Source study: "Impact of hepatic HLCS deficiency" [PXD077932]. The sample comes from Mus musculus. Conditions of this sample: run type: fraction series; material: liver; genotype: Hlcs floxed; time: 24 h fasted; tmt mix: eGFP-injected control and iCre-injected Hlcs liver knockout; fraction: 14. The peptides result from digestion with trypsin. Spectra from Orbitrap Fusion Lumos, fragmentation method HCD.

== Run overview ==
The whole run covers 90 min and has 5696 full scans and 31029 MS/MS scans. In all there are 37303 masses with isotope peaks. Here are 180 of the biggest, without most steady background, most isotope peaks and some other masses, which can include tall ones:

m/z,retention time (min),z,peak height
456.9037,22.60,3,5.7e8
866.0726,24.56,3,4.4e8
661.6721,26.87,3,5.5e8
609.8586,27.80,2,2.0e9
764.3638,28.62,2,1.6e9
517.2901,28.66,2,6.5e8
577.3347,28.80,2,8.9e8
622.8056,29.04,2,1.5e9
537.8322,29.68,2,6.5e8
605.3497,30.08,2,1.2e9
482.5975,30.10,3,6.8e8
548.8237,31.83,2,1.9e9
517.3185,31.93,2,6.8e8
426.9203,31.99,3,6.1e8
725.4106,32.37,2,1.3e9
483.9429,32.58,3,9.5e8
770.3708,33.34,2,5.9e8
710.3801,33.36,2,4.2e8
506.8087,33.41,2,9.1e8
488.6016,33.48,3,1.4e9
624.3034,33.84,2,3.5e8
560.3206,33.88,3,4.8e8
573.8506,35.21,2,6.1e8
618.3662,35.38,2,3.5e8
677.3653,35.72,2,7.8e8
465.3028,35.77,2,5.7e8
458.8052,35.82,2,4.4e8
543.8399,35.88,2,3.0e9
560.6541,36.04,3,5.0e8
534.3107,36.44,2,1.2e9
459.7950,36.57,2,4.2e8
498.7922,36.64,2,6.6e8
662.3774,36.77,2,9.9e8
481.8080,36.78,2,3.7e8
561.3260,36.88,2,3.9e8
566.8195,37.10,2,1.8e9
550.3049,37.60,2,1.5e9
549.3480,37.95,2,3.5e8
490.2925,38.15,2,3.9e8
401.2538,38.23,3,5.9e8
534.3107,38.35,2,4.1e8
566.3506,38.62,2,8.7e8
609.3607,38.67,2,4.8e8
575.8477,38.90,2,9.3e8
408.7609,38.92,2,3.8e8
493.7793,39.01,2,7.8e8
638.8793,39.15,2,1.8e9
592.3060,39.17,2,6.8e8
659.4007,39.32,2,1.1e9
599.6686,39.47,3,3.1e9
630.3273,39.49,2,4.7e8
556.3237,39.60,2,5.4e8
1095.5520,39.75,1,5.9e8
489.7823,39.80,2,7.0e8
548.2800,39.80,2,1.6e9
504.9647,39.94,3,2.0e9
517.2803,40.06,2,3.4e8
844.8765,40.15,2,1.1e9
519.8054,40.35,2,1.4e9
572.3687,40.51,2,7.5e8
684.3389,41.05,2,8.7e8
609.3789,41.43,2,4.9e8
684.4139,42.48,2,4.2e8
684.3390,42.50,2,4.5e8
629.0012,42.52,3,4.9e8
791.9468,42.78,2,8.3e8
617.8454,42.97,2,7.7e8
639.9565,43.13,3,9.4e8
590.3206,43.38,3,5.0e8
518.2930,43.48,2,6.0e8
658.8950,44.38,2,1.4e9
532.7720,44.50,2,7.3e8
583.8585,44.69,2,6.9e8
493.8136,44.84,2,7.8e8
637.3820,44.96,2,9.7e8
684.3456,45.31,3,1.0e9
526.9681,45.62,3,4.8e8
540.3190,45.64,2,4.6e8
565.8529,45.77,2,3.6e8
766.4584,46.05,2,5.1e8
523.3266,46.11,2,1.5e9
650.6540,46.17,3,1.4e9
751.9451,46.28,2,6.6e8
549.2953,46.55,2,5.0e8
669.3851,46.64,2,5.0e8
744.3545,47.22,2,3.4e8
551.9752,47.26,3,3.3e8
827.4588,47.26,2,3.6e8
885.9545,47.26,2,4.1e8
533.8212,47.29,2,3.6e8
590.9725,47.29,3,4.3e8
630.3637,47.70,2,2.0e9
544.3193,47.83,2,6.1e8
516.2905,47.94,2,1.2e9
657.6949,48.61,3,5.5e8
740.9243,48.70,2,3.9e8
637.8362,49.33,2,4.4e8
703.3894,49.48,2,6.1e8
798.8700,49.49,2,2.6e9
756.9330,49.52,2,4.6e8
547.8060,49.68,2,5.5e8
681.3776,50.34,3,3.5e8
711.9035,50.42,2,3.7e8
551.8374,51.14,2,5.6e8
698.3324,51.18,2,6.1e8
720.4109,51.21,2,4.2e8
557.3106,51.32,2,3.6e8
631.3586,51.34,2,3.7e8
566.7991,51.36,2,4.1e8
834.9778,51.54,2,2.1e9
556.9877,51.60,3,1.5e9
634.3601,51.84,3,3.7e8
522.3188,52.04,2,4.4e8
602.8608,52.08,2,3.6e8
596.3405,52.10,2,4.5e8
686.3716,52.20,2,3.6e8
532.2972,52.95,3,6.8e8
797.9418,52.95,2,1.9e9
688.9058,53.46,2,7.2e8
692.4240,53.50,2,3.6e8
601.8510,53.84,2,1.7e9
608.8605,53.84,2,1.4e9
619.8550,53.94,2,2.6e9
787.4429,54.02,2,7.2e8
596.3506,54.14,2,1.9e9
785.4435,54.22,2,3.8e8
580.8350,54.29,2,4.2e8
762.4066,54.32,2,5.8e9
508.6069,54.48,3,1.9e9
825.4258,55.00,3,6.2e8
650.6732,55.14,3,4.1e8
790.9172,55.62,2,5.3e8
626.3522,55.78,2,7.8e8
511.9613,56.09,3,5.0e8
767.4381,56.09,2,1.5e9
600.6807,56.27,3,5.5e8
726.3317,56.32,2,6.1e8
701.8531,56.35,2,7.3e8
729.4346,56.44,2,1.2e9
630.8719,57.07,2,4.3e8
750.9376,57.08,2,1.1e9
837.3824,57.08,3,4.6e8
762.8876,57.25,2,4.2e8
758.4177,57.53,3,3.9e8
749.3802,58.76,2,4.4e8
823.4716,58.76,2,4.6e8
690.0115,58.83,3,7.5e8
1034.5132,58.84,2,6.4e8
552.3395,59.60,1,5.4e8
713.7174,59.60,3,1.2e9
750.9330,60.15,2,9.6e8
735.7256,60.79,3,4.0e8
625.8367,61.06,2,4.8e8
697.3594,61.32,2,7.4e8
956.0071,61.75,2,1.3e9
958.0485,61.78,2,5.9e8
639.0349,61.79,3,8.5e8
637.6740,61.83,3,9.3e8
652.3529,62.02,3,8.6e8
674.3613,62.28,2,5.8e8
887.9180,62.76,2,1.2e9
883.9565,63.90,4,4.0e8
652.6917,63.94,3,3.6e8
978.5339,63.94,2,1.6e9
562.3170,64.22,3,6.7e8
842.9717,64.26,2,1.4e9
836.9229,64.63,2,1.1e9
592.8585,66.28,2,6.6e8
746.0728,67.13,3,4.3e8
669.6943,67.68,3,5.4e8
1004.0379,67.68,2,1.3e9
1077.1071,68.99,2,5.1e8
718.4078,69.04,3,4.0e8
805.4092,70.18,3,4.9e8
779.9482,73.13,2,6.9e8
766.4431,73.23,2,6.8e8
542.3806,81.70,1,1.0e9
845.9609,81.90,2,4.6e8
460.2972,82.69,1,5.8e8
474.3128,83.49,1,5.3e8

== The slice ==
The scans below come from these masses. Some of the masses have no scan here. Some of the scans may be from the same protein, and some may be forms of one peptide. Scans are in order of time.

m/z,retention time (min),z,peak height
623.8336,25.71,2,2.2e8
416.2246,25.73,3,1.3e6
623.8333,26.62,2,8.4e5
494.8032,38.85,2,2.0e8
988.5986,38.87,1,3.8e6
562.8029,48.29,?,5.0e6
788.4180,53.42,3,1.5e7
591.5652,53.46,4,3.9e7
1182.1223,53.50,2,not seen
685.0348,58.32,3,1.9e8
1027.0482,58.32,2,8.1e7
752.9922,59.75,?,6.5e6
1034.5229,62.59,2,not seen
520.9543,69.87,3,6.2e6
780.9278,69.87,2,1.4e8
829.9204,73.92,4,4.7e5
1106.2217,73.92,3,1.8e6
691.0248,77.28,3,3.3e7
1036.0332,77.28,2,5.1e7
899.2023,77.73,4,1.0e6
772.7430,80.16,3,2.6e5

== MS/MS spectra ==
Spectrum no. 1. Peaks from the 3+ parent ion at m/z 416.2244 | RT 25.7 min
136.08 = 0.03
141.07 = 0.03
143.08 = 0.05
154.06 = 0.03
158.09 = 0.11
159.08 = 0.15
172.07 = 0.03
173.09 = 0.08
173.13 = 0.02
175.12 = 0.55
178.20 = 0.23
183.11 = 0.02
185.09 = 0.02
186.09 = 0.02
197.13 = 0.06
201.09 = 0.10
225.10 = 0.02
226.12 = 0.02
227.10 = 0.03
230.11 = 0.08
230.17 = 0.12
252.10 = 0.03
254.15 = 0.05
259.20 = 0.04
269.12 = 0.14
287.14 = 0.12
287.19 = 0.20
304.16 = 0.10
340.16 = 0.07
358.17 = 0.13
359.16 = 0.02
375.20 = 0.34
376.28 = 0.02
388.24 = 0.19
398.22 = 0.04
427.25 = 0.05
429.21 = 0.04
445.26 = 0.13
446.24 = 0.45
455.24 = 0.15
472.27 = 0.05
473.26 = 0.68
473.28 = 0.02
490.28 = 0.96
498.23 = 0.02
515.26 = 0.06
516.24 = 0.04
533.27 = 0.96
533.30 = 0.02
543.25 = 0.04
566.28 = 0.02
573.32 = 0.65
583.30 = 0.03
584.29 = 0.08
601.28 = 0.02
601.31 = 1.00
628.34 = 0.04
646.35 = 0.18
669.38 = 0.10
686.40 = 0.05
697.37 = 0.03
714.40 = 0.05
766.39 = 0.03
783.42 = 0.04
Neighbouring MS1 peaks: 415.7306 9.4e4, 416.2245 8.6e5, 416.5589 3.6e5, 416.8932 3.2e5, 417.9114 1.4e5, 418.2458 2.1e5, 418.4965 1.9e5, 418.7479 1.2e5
Leading candidate: [TMT6plex]-GEGQLSAAER
Posterior probability: 0.99
Annotated peaks:
141.07 → int(SA-H2O)
143.08 → int(AA)
158.09 → y1-NH3
159.08 → int(SA)
173.09 → int(AE-CO)
175.12 → y1
186.09 → int(GQ)
201.09 → int(AE)
230.11 → int(SAA)
230.17 → intact tag
259.20 → a1
287.14 → y2-NH3
287.19 → b1
304.16 → y2
358.17 → y3-NH3
359.16 → int(SAAE)
375.20 → y3
388.24 → a2
398.22 → b2-H2O
429.21 → y4-NH3
445.26 → a3
446.24 → y4
455.24 → b3-H2O
473.26 → b3
515.26 → y5-H2O
516.24 → y5-NH3
533.27 → y5
573.32 → a4
583.30 → b4-H2O
584.29 → b4-NH3
601.31 → b4
628.34 → y6-H2O
646.35 → y6
686.40 → a5
697.37 → b5-NH3
714.40 → b5
783.42 → b6-H2O

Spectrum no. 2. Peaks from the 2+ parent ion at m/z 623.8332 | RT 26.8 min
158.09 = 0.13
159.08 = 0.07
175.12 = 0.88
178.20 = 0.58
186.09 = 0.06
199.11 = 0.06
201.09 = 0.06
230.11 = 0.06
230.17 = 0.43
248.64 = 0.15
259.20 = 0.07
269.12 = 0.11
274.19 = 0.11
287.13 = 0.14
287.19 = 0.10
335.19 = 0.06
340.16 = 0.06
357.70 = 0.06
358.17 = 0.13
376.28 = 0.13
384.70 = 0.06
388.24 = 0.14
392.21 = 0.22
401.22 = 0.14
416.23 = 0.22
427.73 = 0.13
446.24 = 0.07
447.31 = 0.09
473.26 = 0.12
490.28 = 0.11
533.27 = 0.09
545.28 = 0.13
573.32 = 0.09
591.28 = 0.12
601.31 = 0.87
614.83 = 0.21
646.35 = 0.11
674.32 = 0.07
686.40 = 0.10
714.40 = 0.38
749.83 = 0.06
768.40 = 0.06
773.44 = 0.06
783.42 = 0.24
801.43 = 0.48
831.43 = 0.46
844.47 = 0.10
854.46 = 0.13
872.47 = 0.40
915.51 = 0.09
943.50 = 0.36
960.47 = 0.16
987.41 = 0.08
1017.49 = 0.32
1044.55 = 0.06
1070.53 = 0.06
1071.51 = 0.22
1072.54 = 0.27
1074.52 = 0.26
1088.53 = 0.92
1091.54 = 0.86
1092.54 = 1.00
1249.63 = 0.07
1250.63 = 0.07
Same neutral mass as scan 1, in a different charge state. Recurring here: that scan's b1, b3, b4, b5, y1, y4, y5 and y6.
Leading candidate: [TMT6plex]-GEGQLSAAER
Posterior probability: 0.99
Annotated peaks:
158.09 → y1-NH3
159.08 → int(SA)
175.12 → y1
186.09 → int(GQ)
201.09 → int(AE)
230.11 → int(SAA)
230.17 → intact tag
259.20 → a1
287.13 → y2-NH3
287.19 → b1
358.17 → y3-NH3
388.24 → a2
416.23 → b2
446.24 → y4
473.26 → b3
533.27 → y5
573.32 → a4
601.31 → b4
614.83 → precursor-H2O++
646.35 → y6
686.40 → a5
714.40 → b5
773.44 → a6
783.42 → b6-H2O
801.43 → b6
831.43 → y8
844.47 → a7
854.46 → b7-H2O
872.47 → b7
915.51 → a8
943.50 → b8
960.47 → y9
1044.55 → a9
1072.54 → b9

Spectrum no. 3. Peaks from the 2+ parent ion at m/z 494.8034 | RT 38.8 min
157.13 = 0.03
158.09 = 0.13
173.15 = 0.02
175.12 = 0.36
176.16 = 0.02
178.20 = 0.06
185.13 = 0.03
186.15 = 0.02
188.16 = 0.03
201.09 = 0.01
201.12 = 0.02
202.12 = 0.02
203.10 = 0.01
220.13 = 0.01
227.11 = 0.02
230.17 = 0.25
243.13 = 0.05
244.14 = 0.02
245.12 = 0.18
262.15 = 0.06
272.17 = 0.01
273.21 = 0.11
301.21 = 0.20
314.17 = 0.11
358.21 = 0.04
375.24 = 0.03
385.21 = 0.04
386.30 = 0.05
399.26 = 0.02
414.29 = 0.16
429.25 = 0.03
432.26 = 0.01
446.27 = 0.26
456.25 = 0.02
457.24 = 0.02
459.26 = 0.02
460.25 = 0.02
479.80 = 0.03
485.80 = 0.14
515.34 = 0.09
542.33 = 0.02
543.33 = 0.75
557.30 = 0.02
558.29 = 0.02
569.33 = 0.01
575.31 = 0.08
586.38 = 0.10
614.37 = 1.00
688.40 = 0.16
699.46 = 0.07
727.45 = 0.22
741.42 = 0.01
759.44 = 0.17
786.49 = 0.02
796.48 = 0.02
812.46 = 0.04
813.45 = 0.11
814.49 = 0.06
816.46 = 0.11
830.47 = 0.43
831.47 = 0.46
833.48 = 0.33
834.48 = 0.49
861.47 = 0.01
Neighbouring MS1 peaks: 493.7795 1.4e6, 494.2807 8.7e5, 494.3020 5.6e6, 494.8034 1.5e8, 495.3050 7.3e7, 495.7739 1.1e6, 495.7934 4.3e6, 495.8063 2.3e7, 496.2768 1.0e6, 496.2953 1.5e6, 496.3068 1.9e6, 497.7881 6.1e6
Leading candidate: [TMT6plex]-ALEAISR
Posterior probability: 0.99
Annotated peaks:
157.13 → int(AI-CO)
158.09 → y1-NH3
175.12 → y1
185.13 → int(AI)
201.09 → int(EA)
201.12 → int(IS)
230.17 → intact tag
243.13 → int(LE)
244.14 → y2-H2O
245.12 → y2-NH3
262.15 → y2
273.21 → a1
301.21 → b1
314.17 → int(LEA)
358.21 → y3-NH3
375.24 → y3
386.30 → a2
414.29 → b2
429.25 → y4-NH3
446.27 → y4
485.80 → precursor-H2O++
515.34 → a3
543.33 → b3
557.30 → y5-H2O
558.29 → y5-NH3
575.31 → y5
586.38 → a4
614.37 → b4
688.40 → y6
699.46 → a5
727.45 → b5
786.49 → a6
796.48 → b6-H2O
814.49 → b6

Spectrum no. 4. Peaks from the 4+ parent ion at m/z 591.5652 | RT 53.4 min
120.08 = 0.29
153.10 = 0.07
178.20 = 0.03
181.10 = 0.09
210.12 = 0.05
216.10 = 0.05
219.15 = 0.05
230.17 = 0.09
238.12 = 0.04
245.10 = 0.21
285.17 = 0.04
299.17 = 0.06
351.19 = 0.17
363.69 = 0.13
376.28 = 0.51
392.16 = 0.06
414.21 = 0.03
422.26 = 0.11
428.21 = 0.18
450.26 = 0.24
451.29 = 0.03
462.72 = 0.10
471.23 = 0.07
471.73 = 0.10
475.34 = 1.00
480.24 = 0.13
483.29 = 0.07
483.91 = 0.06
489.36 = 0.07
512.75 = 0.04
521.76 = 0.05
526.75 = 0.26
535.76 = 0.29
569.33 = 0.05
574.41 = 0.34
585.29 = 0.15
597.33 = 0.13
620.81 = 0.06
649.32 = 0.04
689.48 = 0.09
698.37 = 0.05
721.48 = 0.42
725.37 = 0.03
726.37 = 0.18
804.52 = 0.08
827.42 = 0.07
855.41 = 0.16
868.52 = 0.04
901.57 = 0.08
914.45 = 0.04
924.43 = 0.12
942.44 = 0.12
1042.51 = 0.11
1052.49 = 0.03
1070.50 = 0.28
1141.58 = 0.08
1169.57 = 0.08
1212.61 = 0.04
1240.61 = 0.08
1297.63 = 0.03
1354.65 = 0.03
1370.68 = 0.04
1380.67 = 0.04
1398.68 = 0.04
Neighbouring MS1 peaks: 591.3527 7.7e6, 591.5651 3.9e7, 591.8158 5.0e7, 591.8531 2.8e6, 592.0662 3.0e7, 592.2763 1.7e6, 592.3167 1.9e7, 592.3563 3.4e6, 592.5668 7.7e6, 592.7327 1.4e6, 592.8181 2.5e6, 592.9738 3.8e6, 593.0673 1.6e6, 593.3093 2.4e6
Leading candidate: RGHVFEESQVAGTPM[Oxidation]FVVK[TMT6plex]
Posterior probability: 0.98
Annotated peaks:
120.08 → imm(F)
216.10 → int(SQ)
230.17 → intact tag
245.10 → int(PM[Oxidation])
299.17 → b5++
351.19 → b3
363.69 → b6++
376.28 → y1
392.16 → int(PM[Oxidation]F)
414.21 → b11+++
422.26 → a4
428.21 → b7++
450.26 → b4
451.29 → y6-CH4SO++
462.72 → b8-H2O++
471.73 → b8++
475.34 → y2
483.29 → y6++
526.75 → b9-H2O++
535.76 → b9++
569.33 → a5
574.41 → y3
585.29 → b10++
597.33 → b5
620.81 → b11++
649.32 → b12++
698.37 → a6
721.48 → y4
726.37 → b6
804.52 → y5-CH4SO
827.42 → a7
855.41 → b7
868.52 → y5
901.57 → y6-CH4SO
914.45 → a8
924.43 → b8-H2O
942.44 → b8
1042.51 → a9
1052.49 → b9-H2O
1070.50 → b9
1141.58 → a10
1169.57 → b10
1212.61 → a11
1240.61 → b11
1297.63 → b12
1370.68 → a13
1380.67 → b13-H2O
1398.68 → b13

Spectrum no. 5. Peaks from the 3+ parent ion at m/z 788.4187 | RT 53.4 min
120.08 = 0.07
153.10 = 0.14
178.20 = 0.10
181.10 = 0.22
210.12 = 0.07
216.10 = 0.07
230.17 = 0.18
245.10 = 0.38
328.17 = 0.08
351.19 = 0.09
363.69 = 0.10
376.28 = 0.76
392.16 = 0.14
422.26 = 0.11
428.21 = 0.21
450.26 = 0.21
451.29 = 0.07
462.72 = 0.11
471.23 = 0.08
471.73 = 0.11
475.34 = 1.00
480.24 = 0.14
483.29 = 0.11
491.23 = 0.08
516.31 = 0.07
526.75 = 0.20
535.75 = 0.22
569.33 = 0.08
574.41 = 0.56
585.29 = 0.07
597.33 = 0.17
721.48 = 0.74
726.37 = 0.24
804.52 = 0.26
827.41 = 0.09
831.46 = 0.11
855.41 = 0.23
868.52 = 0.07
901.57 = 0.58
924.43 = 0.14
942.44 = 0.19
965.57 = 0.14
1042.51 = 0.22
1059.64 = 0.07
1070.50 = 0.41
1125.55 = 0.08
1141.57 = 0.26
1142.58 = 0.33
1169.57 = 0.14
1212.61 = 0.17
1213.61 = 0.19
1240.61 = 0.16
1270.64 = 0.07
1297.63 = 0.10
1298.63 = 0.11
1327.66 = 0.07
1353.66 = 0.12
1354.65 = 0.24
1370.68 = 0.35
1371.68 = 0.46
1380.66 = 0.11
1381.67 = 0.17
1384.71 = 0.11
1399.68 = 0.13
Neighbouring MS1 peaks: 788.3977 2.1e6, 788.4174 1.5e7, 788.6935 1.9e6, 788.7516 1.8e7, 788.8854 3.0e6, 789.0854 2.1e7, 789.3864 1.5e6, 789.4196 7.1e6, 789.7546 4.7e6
The same neutral mass as scan 4, in a different charge state and at about the same time. Recurring here: scan 4's b11, b12, y1, y2, y3, y4, y5 and y6++.
Leading candidate: RGHVFEESQVAGTPM[Oxidation]FVVK[TMT6plex]
Posterior probability: 0.98
Annotated peaks:
120.08 → imm(F)
216.10 → int(SQ)
230.17 → intact tag
245.10 → int(PM[Oxidation])
351.19 → b3
363.69 → b6++
376.28 → y1
392.16 → int(PM[Oxidation]F)
422.26 → a4
428.21 → b7++
450.26 → b4
451.29 → y6-CH4SO++
462.72 → b8-H2O++
471.73 → b8++
475.34 → y2
483.29 → y6++
491.23 → int(PM[Oxidation]FV)
526.75 → b9-H2O++
535.75 → b9++
569.33 → a5
574.41 → y3
585.29 → b10++
597.33 → b5
721.48 → y4
726.37 → b6
804.52 → y5-CH4SO
827.41 → a7
855.41 → b7
868.52 → y5
901.57 → y6-CH4SO
924.43 → b8-H2O
942.44 → b8
965.57 → y6
1042.51 → a9
1059.64 → y8-CH4SO
1070.50 → b9
1141.57 → a10
1142.58 → a10 iso1
1169.57 → b10
1212.61 → a11
1213.61 → a11 iso1
1240.61 → b11
1297.63 → b12
1298.63 → b12 iso1
1380.66 → b13-H2O
1381.67 → b13-H2O iso1

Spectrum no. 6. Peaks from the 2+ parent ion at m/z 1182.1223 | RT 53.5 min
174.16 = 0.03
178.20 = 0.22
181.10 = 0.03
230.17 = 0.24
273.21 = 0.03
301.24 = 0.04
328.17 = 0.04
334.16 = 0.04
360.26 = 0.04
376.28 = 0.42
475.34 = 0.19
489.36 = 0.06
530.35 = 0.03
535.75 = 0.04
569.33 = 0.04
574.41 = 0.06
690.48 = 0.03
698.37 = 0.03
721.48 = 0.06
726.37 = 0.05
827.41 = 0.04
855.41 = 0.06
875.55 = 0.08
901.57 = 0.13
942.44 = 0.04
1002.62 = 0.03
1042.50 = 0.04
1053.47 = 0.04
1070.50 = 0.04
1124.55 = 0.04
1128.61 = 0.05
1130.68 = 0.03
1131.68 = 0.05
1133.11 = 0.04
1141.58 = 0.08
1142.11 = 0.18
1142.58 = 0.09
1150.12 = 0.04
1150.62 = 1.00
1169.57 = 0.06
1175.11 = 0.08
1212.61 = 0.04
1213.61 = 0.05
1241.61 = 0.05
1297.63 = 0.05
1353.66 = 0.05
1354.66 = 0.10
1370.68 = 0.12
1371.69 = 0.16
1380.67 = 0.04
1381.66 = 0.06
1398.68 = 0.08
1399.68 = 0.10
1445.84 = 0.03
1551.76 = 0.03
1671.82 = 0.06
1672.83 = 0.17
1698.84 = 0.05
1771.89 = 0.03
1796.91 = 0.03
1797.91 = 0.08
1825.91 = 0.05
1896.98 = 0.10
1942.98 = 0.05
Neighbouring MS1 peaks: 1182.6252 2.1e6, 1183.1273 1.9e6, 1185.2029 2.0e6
The same neutral mass as scan 4, at another charge and at about the same time. The peaks in common include scan 4's b9++, b10, b12, b13, y1, y2, y3 and y4.
Leading candidate: RGHVFEESQVAGTPM[Oxidation]FVVK[TMT6plex]
Posterior probability: 0.95
Annotated peaks:
230.17 → intact tag
334.16 → b3-NH3
376.28 → y1
475.34 → y2
535.75 → b9++
574.41 → y3
698.37 → a6
721.48 → y4
726.37 → b6
827.41 → a7
855.41 → b7
901.57 → y6-CH4SO
942.44 → b8
1002.62 → y7-CH4SO
1042.50 → a9
1053.47 → b9-NH3
1070.50 → b9
1130.68 → y9-CH4SO
1131.68 → y9-CH4SO iso1
1141.58 → a10
1142.58 → a10 iso1
1150.12 → precursor-CH4SO++
1169.57 → b10
1297.63 → b12
1370.68 → a13
1371.69 → a13 iso1
1380.67 → b13-H2O
1381.66 → b13-H2O iso1
1398.68 → b13
1399.68 → b13 iso1
1896.98 → y15-NH3

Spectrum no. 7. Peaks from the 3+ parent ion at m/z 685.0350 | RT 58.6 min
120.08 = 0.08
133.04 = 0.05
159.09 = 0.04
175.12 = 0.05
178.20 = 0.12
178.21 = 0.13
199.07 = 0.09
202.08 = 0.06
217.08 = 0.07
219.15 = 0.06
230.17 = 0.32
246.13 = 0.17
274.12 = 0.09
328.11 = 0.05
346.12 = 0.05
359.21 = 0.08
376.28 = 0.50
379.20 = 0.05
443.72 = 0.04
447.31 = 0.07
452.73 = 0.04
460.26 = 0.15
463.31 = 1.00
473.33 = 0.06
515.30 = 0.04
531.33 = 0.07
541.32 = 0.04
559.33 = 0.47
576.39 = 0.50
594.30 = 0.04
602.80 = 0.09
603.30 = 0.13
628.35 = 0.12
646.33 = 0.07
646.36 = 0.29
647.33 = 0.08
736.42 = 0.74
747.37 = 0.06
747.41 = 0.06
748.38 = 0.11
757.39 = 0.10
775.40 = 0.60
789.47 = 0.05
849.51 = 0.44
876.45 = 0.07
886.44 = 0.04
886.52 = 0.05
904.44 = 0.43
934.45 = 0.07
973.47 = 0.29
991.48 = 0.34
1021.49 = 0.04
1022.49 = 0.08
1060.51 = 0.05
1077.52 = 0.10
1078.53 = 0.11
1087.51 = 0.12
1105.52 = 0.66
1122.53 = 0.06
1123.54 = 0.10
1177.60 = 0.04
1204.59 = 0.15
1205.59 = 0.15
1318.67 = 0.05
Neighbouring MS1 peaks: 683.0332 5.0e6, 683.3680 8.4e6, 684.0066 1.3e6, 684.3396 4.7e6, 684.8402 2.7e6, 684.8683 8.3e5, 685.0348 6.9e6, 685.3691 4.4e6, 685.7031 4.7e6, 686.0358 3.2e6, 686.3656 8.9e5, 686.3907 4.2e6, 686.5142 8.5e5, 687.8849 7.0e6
Leading candidate: [TMT6plex]-ETVSEESNVLC[Carbamidomethyl]LSK[TMT6plex]
Posterior probability: 0.99
Annotated peaks:
133.04 → imm(C(cam))
199.07 → int(SE-H2O)
202.08 → int(SN)
217.08 → int(SE)
230.17 → intact tag
246.13 → int(LC[Carbamidomethyl]-CO)
274.12 → int(LC[Carbamidomethyl])
328.11 → int(SEE-H2O)
346.12 → int(SEE)
359.21 → b1
376.28 → y1
460.26 → b2
463.31 → y2
531.33 → a3
541.32 → b3-H2O
559.33 → b3
576.39 → y3
628.35 → b4-H2O
646.36 → b4
736.42 → y4
747.41 → a5
757.39 → b5-H2O
775.40 → b5
849.51 → y5
876.45 → a6
886.44 → b6-H2O
904.44 → b6
973.47 → b7-H2O
991.48 → b7
1077.52 → a8
1078.53 → a8 iso1
1087.51 → b8-H2O
1105.52 → b8
1204.59 → b9
1205.59 → b9 iso1

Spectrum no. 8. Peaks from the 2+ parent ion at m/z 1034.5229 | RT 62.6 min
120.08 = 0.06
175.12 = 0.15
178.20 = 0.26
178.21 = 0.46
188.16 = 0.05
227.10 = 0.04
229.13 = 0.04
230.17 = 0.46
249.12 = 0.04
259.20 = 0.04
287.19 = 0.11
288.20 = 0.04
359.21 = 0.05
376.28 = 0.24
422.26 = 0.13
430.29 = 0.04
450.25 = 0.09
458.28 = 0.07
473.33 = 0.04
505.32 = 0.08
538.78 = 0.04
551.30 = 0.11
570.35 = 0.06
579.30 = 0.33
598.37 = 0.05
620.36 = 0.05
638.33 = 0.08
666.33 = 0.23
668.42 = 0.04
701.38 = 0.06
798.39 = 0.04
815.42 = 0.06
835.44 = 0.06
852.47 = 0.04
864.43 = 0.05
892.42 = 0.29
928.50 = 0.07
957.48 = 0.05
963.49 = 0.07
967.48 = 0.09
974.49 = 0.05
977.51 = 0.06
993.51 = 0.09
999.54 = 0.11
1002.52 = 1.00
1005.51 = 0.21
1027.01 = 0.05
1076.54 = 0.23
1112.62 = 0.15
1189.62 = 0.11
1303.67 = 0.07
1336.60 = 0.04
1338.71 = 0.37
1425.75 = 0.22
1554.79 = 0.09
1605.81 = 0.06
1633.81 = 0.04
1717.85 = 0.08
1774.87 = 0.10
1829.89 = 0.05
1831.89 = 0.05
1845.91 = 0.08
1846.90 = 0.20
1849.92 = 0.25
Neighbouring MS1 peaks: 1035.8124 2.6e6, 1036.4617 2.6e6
Leading candidate: [TMT6plex]-GYESPEIALNC[Carbamidomethyl]GIM[Oxidation]LR
Posterior probability: 0.99
Annotated peaks:
175.12 → y1
230.17 → intact tag
259.20 → a1
287.19 → b1
288.20 → y2
422.26 → a2
450.25 → b2
551.30 → a3
579.30 → b3
638.33 → a4
666.33 → b4
701.38 → y6-CH4SO
815.42 → y7-CH4SO
864.43 → a6
892.42 → b6
928.50 → y8-CH4SO
977.51 → a7
999.54 → y9-CH4SO
1002.52 → precursor-CH4SO++
1005.51 → b7
1076.54 → b8
1112.62 → y10-CH4SO
1189.62 → b9
1303.67 → b10
1338.71 → y12-CH4SO
1425.75 → y13-CH4SO
1554.79 → y14-CH4SO
1605.81 → a13
1633.81 → b13
1717.85 → y15-CH4SO

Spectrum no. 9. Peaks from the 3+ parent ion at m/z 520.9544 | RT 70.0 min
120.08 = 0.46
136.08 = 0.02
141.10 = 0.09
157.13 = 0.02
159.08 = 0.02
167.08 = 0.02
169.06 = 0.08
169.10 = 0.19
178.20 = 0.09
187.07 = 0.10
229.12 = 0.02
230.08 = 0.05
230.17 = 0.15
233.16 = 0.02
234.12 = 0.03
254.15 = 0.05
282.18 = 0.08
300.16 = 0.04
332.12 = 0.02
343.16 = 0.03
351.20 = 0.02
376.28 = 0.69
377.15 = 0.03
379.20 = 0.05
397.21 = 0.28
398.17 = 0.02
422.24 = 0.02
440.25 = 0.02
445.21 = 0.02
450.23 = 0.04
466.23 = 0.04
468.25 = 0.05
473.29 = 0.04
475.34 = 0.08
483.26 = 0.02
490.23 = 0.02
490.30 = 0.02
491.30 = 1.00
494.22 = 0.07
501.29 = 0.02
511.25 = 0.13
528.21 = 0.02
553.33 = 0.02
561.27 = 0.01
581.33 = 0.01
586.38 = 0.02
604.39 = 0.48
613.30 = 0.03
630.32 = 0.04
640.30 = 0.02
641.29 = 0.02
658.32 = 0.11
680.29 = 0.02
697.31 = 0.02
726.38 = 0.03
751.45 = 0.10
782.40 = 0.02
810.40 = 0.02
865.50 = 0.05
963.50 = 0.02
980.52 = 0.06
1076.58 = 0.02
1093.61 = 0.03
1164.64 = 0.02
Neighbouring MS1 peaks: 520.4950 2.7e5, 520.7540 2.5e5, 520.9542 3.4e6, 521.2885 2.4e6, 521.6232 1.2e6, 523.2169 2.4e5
Leading candidate: EGIPALDNFLDK[TMT6plex]
Posterior probability: 0.99
Annotated peaks:
120.08 → imm(F)
141.10 → int(PA-CO)
159.08 → a2
169.06 → b2-H2O
169.10 → int(PA)
187.07 → b2
229.12 → int(LD)
230.08 → int(DN)
230.17 → intact tag
282.18 → int(IPA)
300.16 → b3
343.16 → int(LDN)
376.28 → y1
377.15 → int(DNF)
379.20 → b4-H2O
397.21 → b4
440.25 → a5
450.23 → b5-H2O
468.25 → b5
473.29 → y2-H2O
490.23 → int(LDNF)
491.30 → y2
511.25 → int(PALDN)
553.33 → a6
581.33 → b6
586.38 → y3-H2O
604.39 → y3
658.32 → int(PALDNF)
751.45 → y4
782.40 → a8
810.40 → b8
865.50 → y5
963.50 → y6-NH3
980.52 → y6
1076.58 → y7-NH3
1093.61 → y7
1164.64 → y8

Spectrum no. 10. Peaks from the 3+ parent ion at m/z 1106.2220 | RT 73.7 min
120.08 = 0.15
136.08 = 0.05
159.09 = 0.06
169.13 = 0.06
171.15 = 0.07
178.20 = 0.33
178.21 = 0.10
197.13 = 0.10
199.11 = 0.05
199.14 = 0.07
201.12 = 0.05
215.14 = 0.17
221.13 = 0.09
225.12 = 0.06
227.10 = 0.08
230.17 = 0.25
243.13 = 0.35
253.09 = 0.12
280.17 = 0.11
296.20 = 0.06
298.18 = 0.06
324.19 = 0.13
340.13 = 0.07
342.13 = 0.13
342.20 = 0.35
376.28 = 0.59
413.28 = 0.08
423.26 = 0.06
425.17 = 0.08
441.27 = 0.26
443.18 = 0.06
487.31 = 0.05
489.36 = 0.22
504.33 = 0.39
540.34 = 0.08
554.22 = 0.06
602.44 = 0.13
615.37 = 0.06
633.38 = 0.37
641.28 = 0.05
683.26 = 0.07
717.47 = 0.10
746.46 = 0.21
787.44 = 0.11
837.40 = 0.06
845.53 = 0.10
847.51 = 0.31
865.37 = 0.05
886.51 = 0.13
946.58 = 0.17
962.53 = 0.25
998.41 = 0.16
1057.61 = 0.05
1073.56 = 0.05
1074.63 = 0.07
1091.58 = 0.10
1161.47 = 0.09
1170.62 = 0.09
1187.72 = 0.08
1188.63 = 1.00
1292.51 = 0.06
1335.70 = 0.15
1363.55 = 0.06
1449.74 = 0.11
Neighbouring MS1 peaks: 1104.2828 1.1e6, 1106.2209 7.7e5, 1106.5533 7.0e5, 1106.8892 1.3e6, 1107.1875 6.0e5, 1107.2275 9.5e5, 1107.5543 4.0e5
Leading candidate: ELVVVYGTTENSPVTFMNFPEDTLEQK[TMT6plex]
Posterior probability: 0.99
Annotated peaks:
120.08 → imm(F)
136.08 → imm(Y)
169.13 → int(PV-CO)
171.15 → int(VV-CO)
197.13 → int(PV)
199.11 → int(PE-CO)
199.14 → int(VV)
201.12 → int(VT)
215.14 → a2
225.12 → b2-H2O
227.10 → int(PE)
230.17 → intact tag
243.13 → b2
280.17 → int(PVT-H2O)
298.18 → int(PVT)
324.19 → b3-H2O
342.13 → int(PED)
342.20 → b3
376.28 → y1
413.28 → a4
423.26 → b4-H2O
441.27 → b4
443.18 → int(PEDT)
487.31 → y2-NH3
504.33 → y2
540.34 → b5
615.37 → y3-H2O
633.38 → y3
746.46 → y4
847.51 → y5
1073.56 → b10-H2O
1170.62 → y8-H2O
1188.63 → y8
1335.70 → y9
1449.74 → y10

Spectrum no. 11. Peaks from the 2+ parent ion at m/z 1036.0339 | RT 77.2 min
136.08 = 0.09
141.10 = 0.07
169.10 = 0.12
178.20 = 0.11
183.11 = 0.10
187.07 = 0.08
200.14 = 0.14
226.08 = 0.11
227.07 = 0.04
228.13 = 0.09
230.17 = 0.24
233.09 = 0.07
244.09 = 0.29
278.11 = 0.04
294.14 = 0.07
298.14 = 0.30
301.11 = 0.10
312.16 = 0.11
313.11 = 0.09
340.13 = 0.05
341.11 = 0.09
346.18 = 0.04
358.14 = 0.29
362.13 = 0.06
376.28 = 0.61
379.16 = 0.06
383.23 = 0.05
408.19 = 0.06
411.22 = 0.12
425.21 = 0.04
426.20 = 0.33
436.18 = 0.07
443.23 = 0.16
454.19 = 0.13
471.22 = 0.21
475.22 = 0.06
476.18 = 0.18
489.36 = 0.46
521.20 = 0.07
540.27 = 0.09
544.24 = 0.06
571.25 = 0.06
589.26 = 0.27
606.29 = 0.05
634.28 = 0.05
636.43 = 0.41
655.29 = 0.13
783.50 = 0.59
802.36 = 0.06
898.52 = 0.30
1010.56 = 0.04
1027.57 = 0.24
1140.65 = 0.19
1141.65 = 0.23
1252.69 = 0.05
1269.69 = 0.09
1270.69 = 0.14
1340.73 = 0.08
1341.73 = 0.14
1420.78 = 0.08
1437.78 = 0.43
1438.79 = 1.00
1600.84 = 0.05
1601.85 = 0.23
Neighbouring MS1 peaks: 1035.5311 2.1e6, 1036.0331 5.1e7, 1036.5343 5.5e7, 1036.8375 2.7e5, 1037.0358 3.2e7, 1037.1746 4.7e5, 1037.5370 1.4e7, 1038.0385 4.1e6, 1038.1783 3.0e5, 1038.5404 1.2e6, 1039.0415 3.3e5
Leading candidate: GGENIYPAELEDFFLK[TMT6plex]
Posterior probability: 0.99
Annotated peaks:
136.08 → imm(Y)
141.10 → int(PA-CO)
169.10 → int(PA)
187.07 → int(GE)
200.14 → int(NI-CO)
226.08 → b3-H2O
228.13 → int(NI)
230.17 → intact tag
244.09 → b3
298.14 → int(PAE)
301.11 → int(GEN)
340.13 → b4-H2O
341.11 → b4-NH3
358.14 → b4
376.28 → y1
411.22 → int(PAEL)
443.23 → a5
454.19 → b5-NH3
471.22 → b5
489.36 → y2
540.27 → int(PAELE)
606.29 → a6
634.28 → b6
636.43 → y3
655.29 → int(PAELED)
783.50 → y4
898.52 → y5
1027.57 → y6
1140.65 → y7
1141.65 → y7 iso1
1269.69 → y8
1270.69 → y8 iso1
1340.73 → y9
1437.78 → y10
1600.84 → y11

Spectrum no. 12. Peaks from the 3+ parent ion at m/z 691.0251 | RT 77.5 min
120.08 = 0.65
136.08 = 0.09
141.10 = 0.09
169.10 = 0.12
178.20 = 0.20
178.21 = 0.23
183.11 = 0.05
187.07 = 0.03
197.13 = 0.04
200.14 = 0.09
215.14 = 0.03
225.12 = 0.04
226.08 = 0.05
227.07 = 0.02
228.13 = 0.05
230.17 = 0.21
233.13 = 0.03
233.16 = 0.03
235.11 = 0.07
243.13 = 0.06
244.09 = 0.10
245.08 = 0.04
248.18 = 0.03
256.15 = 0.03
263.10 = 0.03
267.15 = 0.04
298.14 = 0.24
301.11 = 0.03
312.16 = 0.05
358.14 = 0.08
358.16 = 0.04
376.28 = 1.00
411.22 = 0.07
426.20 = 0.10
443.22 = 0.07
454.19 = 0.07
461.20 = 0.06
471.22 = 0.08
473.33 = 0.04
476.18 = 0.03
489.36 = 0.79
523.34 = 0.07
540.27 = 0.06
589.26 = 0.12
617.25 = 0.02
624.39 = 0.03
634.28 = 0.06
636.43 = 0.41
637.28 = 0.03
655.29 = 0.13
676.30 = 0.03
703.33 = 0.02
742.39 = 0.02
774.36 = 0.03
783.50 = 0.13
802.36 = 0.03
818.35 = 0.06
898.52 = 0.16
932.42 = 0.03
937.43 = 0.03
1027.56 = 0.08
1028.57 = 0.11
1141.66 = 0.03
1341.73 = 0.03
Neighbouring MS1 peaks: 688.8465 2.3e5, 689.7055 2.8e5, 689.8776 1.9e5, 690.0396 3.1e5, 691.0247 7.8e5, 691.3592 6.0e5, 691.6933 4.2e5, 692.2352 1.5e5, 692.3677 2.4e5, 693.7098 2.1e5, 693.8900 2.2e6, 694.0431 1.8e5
Same neutral mass as scan 11, at another charge and at about the same time. Recurring here: scan 11's b5, b6, y1, y2, y3, y4, y5 and y6.
Leading candidate: GGENIYPAELEDFFLK[TMT6plex]
Posterior probability: 0.99
Annotated peaks:
120.08 → imm(F)
136.08 → imm(Y)
141.10 → int(PA-CO)
169.10 → int(PA)
187.07 → int(GE)
200.14 → int(NI-CO)
215.14 → int(EL-CO)
225.12 → int(EL-H2O)
226.08 → b3-H2O
227.07 → int(ED-H2O)
228.13 → int(NI)
230.17 → intact tag
235.11 → int(DF-CO)
243.13 → int(EL)
244.09 → b3
245.08 → int(ED)
263.10 → int(DF)
298.14 → int(PAE)
301.11 → int(GEN)
358.14 → b4
358.16 → int(LED)
376.28 → y1
411.22 → int(PAEL)
443.22 → a5
454.19 → b5-NH3
461.20 → int(YPAE)
471.22 → b5
489.36 → y2
540.27 → int(PAELE)
617.25 → b6-NH3
634.28 → b6
636.43 → y3
655.29 → int(PAELED)
783.50 → y4
898.52 → y5
1027.56 → y6

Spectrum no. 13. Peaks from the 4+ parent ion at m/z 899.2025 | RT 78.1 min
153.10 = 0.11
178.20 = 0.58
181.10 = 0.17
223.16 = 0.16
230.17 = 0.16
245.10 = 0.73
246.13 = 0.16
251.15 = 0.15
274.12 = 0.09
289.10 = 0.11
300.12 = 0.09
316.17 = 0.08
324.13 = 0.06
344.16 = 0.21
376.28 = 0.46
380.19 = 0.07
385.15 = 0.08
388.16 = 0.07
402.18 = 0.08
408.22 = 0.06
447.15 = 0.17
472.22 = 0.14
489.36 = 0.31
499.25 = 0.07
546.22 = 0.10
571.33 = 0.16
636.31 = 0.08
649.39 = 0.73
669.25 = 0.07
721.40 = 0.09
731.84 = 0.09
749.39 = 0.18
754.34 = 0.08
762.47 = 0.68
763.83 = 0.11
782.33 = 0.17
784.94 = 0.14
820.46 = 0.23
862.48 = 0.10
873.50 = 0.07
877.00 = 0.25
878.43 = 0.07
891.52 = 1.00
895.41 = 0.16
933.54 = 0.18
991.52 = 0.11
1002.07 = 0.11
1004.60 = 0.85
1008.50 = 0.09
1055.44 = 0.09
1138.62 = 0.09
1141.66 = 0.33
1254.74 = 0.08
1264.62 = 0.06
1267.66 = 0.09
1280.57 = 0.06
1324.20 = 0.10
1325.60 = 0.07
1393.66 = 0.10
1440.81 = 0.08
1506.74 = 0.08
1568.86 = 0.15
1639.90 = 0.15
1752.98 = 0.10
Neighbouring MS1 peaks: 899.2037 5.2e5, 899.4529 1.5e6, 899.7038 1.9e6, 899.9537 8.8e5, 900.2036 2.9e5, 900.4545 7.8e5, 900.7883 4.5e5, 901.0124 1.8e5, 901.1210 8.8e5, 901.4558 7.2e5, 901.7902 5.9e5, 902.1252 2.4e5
Leading candidate: SDPM[Oxidation]VQC[Carbamidomethyl]IIEESGEHIIAGAGELHLEIC[Carbamidomethyl]LK[TMT6plex]
Posterior probability: 0.98
Annotated peaks:
223.16 → int(HI-CO)
230.17 → intact tag
245.10 → int(PM[Oxidation])
246.13 → int(C[Carbamidomethyl]I-CO)
251.15 → int(HI)
274.12 → int(C[Carbamidomethyl]I)
289.10 → int(QC[Carbamidomethyl])
300.12 → b3
324.13 → int(GEH)
344.16 → int(PM[Oxidation]V)
376.28 → y1
380.19 → int(EHI)
388.16 → int(VQC[Carbamidomethyl])
402.18 → int(QC[Carbamidomethyl]I)
447.15 → b4
472.22 → int(PM[Oxidation]VQ)
489.36 → y2
546.22 → b5
571.33 → y7++
649.39 → y3
762.47 → y4
784.94 → y12++
820.46 → y13++
873.50 → y5-H2O
877.00 → y14++
891.52 → y5
933.54 → y15++
1002.07 → y16++
1004.60 → y6
1138.62 → y19++
1141.66 → y7
1254.74 → y8
1267.66 → y21++
1324.20 → y22++
1440.81 → y10
1568.86 → y12
1639.90 → y13
1752.98 → y14

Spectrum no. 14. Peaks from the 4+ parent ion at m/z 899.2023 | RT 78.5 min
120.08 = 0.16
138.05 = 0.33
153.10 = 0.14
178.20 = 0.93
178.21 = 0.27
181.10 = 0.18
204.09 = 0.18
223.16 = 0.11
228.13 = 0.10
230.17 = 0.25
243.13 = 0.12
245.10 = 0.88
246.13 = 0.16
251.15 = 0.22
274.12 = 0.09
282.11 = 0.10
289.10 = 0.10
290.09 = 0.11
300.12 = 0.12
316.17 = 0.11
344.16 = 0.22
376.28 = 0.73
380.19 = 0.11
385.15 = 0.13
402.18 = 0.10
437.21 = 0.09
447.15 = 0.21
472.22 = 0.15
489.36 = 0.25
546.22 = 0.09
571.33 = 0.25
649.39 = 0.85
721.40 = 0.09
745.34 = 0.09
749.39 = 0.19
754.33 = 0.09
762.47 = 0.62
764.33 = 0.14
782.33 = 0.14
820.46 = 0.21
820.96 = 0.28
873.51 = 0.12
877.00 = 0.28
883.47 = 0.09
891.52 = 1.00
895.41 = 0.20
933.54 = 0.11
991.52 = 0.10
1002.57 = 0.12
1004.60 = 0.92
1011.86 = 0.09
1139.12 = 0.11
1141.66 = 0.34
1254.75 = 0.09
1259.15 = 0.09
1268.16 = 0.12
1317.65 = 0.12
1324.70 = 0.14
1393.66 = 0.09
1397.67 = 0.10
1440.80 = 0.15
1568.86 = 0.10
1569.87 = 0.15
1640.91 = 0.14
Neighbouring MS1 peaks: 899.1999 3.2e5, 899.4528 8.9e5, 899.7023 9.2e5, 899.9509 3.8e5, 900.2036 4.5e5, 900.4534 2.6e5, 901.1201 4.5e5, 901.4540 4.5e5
Same precursor as scan 13 and at about the same time. The peaks in common include scan 13's y7, y7++, y8, y10, y12, y13++, y14++ and y15++.
Leading candidate: SDPM[Oxidation]VQC[Carbamidomethyl]IIEESGEHIIAGAGELHLEIC[Carbamidomethyl]LK[TMT6plex]
Posterior probability: 0.99
Annotated peaks:
223.16 → int(HI-CO)
228.13 → int(VQ)
230.17 → intact tag
243.13 → int(IE)
245.10 → int(PM[Oxidation])
246.13 → int(C[Carbamidomethyl]I-CO)
251.15 → int(HI)
274.12 → int(C[Carbamidomethyl]I)
282.11 → b3-H2O
289.10 → int(QC[Carbamidomethyl])
300.12 → b3
344.16 → int(PM[Oxidation]V)
376.28 → y1
380.19 → int(EHI)
402.18 → int(QC[Carbamidomethyl]I)
437.21 → int(GEHI)
447.15 → b4
472.22 → int(PM[Oxidation]VQ)
489.36 → y2
546.22 → b5
571.33 → y7++
649.39 → y3
745.34 → int(PM[Oxidation]VQC[Carbamidomethyl]I)
762.47 → y4
820.46 → y13++
820.96 → y13++ iso1
873.51 → y5-H2O
877.00 → y14++
891.52 → y5
933.54 → y15++
1004.60 → y6
1141.66 → y7
1254.75 → y8
1259.15 → y21-NH3++
1440.80 → y10
1568.86 → y12
1569.87 → y12 iso1

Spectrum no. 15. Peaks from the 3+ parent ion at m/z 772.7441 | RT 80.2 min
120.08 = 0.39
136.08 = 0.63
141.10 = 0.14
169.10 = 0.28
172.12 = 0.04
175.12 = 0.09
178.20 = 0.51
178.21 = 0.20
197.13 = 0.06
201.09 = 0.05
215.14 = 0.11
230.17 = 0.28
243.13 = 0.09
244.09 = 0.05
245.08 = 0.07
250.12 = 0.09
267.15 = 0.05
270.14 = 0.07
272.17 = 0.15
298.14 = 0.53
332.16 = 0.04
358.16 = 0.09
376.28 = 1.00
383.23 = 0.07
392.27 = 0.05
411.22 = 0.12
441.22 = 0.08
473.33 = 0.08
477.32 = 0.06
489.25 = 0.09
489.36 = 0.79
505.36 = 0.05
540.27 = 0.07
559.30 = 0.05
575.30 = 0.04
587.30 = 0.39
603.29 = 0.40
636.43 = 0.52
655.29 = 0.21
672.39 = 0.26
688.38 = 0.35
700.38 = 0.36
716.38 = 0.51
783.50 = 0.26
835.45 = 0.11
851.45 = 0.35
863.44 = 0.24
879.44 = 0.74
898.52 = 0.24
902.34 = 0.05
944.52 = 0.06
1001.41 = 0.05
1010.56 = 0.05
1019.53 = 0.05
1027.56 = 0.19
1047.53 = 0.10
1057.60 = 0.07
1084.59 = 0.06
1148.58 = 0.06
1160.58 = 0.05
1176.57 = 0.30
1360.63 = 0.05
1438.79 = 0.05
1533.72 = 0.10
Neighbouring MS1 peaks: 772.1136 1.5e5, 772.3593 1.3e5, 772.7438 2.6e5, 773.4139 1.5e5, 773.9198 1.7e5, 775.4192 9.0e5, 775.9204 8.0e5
Leading candidate: no peptide assigned

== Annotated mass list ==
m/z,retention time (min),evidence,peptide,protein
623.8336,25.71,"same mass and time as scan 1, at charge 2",[TMT6plex]-GEGQLSAAER,Eef2
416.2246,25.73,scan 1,[TMT6plex]-GEGQLSAAER,Eef2
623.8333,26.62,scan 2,[TMT6plex]-GEGQLSAAER,Eef2
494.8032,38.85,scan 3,[TMT6plex]-ALEAISR,Acsf2
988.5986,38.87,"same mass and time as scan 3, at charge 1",[TMT6plex]-ALEAISR,Acsf2
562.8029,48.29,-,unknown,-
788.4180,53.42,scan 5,RGHVFEESQVAGTPM[Oxidation]FVVK[TMT6plex],Eef2
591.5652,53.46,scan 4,RGHVFEESQVAGTPM[Oxidation]FVVK[TMT6plex],Eef2
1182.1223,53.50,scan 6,RGHVFEESQVAGTPM[Oxidation]FVVK[TMT6plex],Eef2
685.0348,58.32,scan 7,[TMT6plex]-ETVSEESNVLC[Carbamidomethyl]LSK[TMT6plex],Eef2
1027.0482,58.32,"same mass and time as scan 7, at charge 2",[TMT6plex]-ETVSEESNVLC[Carbamidomethyl]LSK[TMT6plex],Eef2
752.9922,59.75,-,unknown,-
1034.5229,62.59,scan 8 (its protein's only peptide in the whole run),[TMT6plex]-GYESPEIALNC[Carbamidomethyl]GIM[Oxidation]LR,Cab39 (rests on one peptide)
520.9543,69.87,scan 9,EGIPALDNFLDK[TMT6plex],Eef2
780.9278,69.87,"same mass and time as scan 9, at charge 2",EGIPALDNFLDK[TMT6plex],Eef2
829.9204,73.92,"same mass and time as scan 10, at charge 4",ELVVVYGTTENSPVTFMNFPEDTLEQK[TMT6plex],Acsf2
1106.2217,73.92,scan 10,ELVVVYGTTENSPVTFMNFPEDTLEQK[TMT6plex],Acsf2
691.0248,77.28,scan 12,GGENIYPAELEDFFLK[TMT6plex],Acsf2
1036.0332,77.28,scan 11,GGENIYPAELEDFFLK[TMT6plex],Acsf2
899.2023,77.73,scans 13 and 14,SDPM[Oxidation]VQC[Carbamidomethyl]IIEESGEHIIAGAGELHLEIC[Carbamidomethyl]LK[TMT6plex],Eef2
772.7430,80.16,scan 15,unknown,-

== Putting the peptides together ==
- Scans 1, 2, 4, 5, 6, 7, 9, 13 and 14: 5 peptides of Elongation factor 2 (Eef2, P58252). These scans cover residues 240-249, 530-559, 581-594, 767-785 and 846-857 of its 858 residues.
- Scans 3, 10, 11 and 12: 3 peptides of Medium-chain acyl-CoA ligase ACSF2, mitochondrial (Acsf2, Q8VCW8). These scans cover residues 341-347, 403-429 and 516-531 of its 615 residues.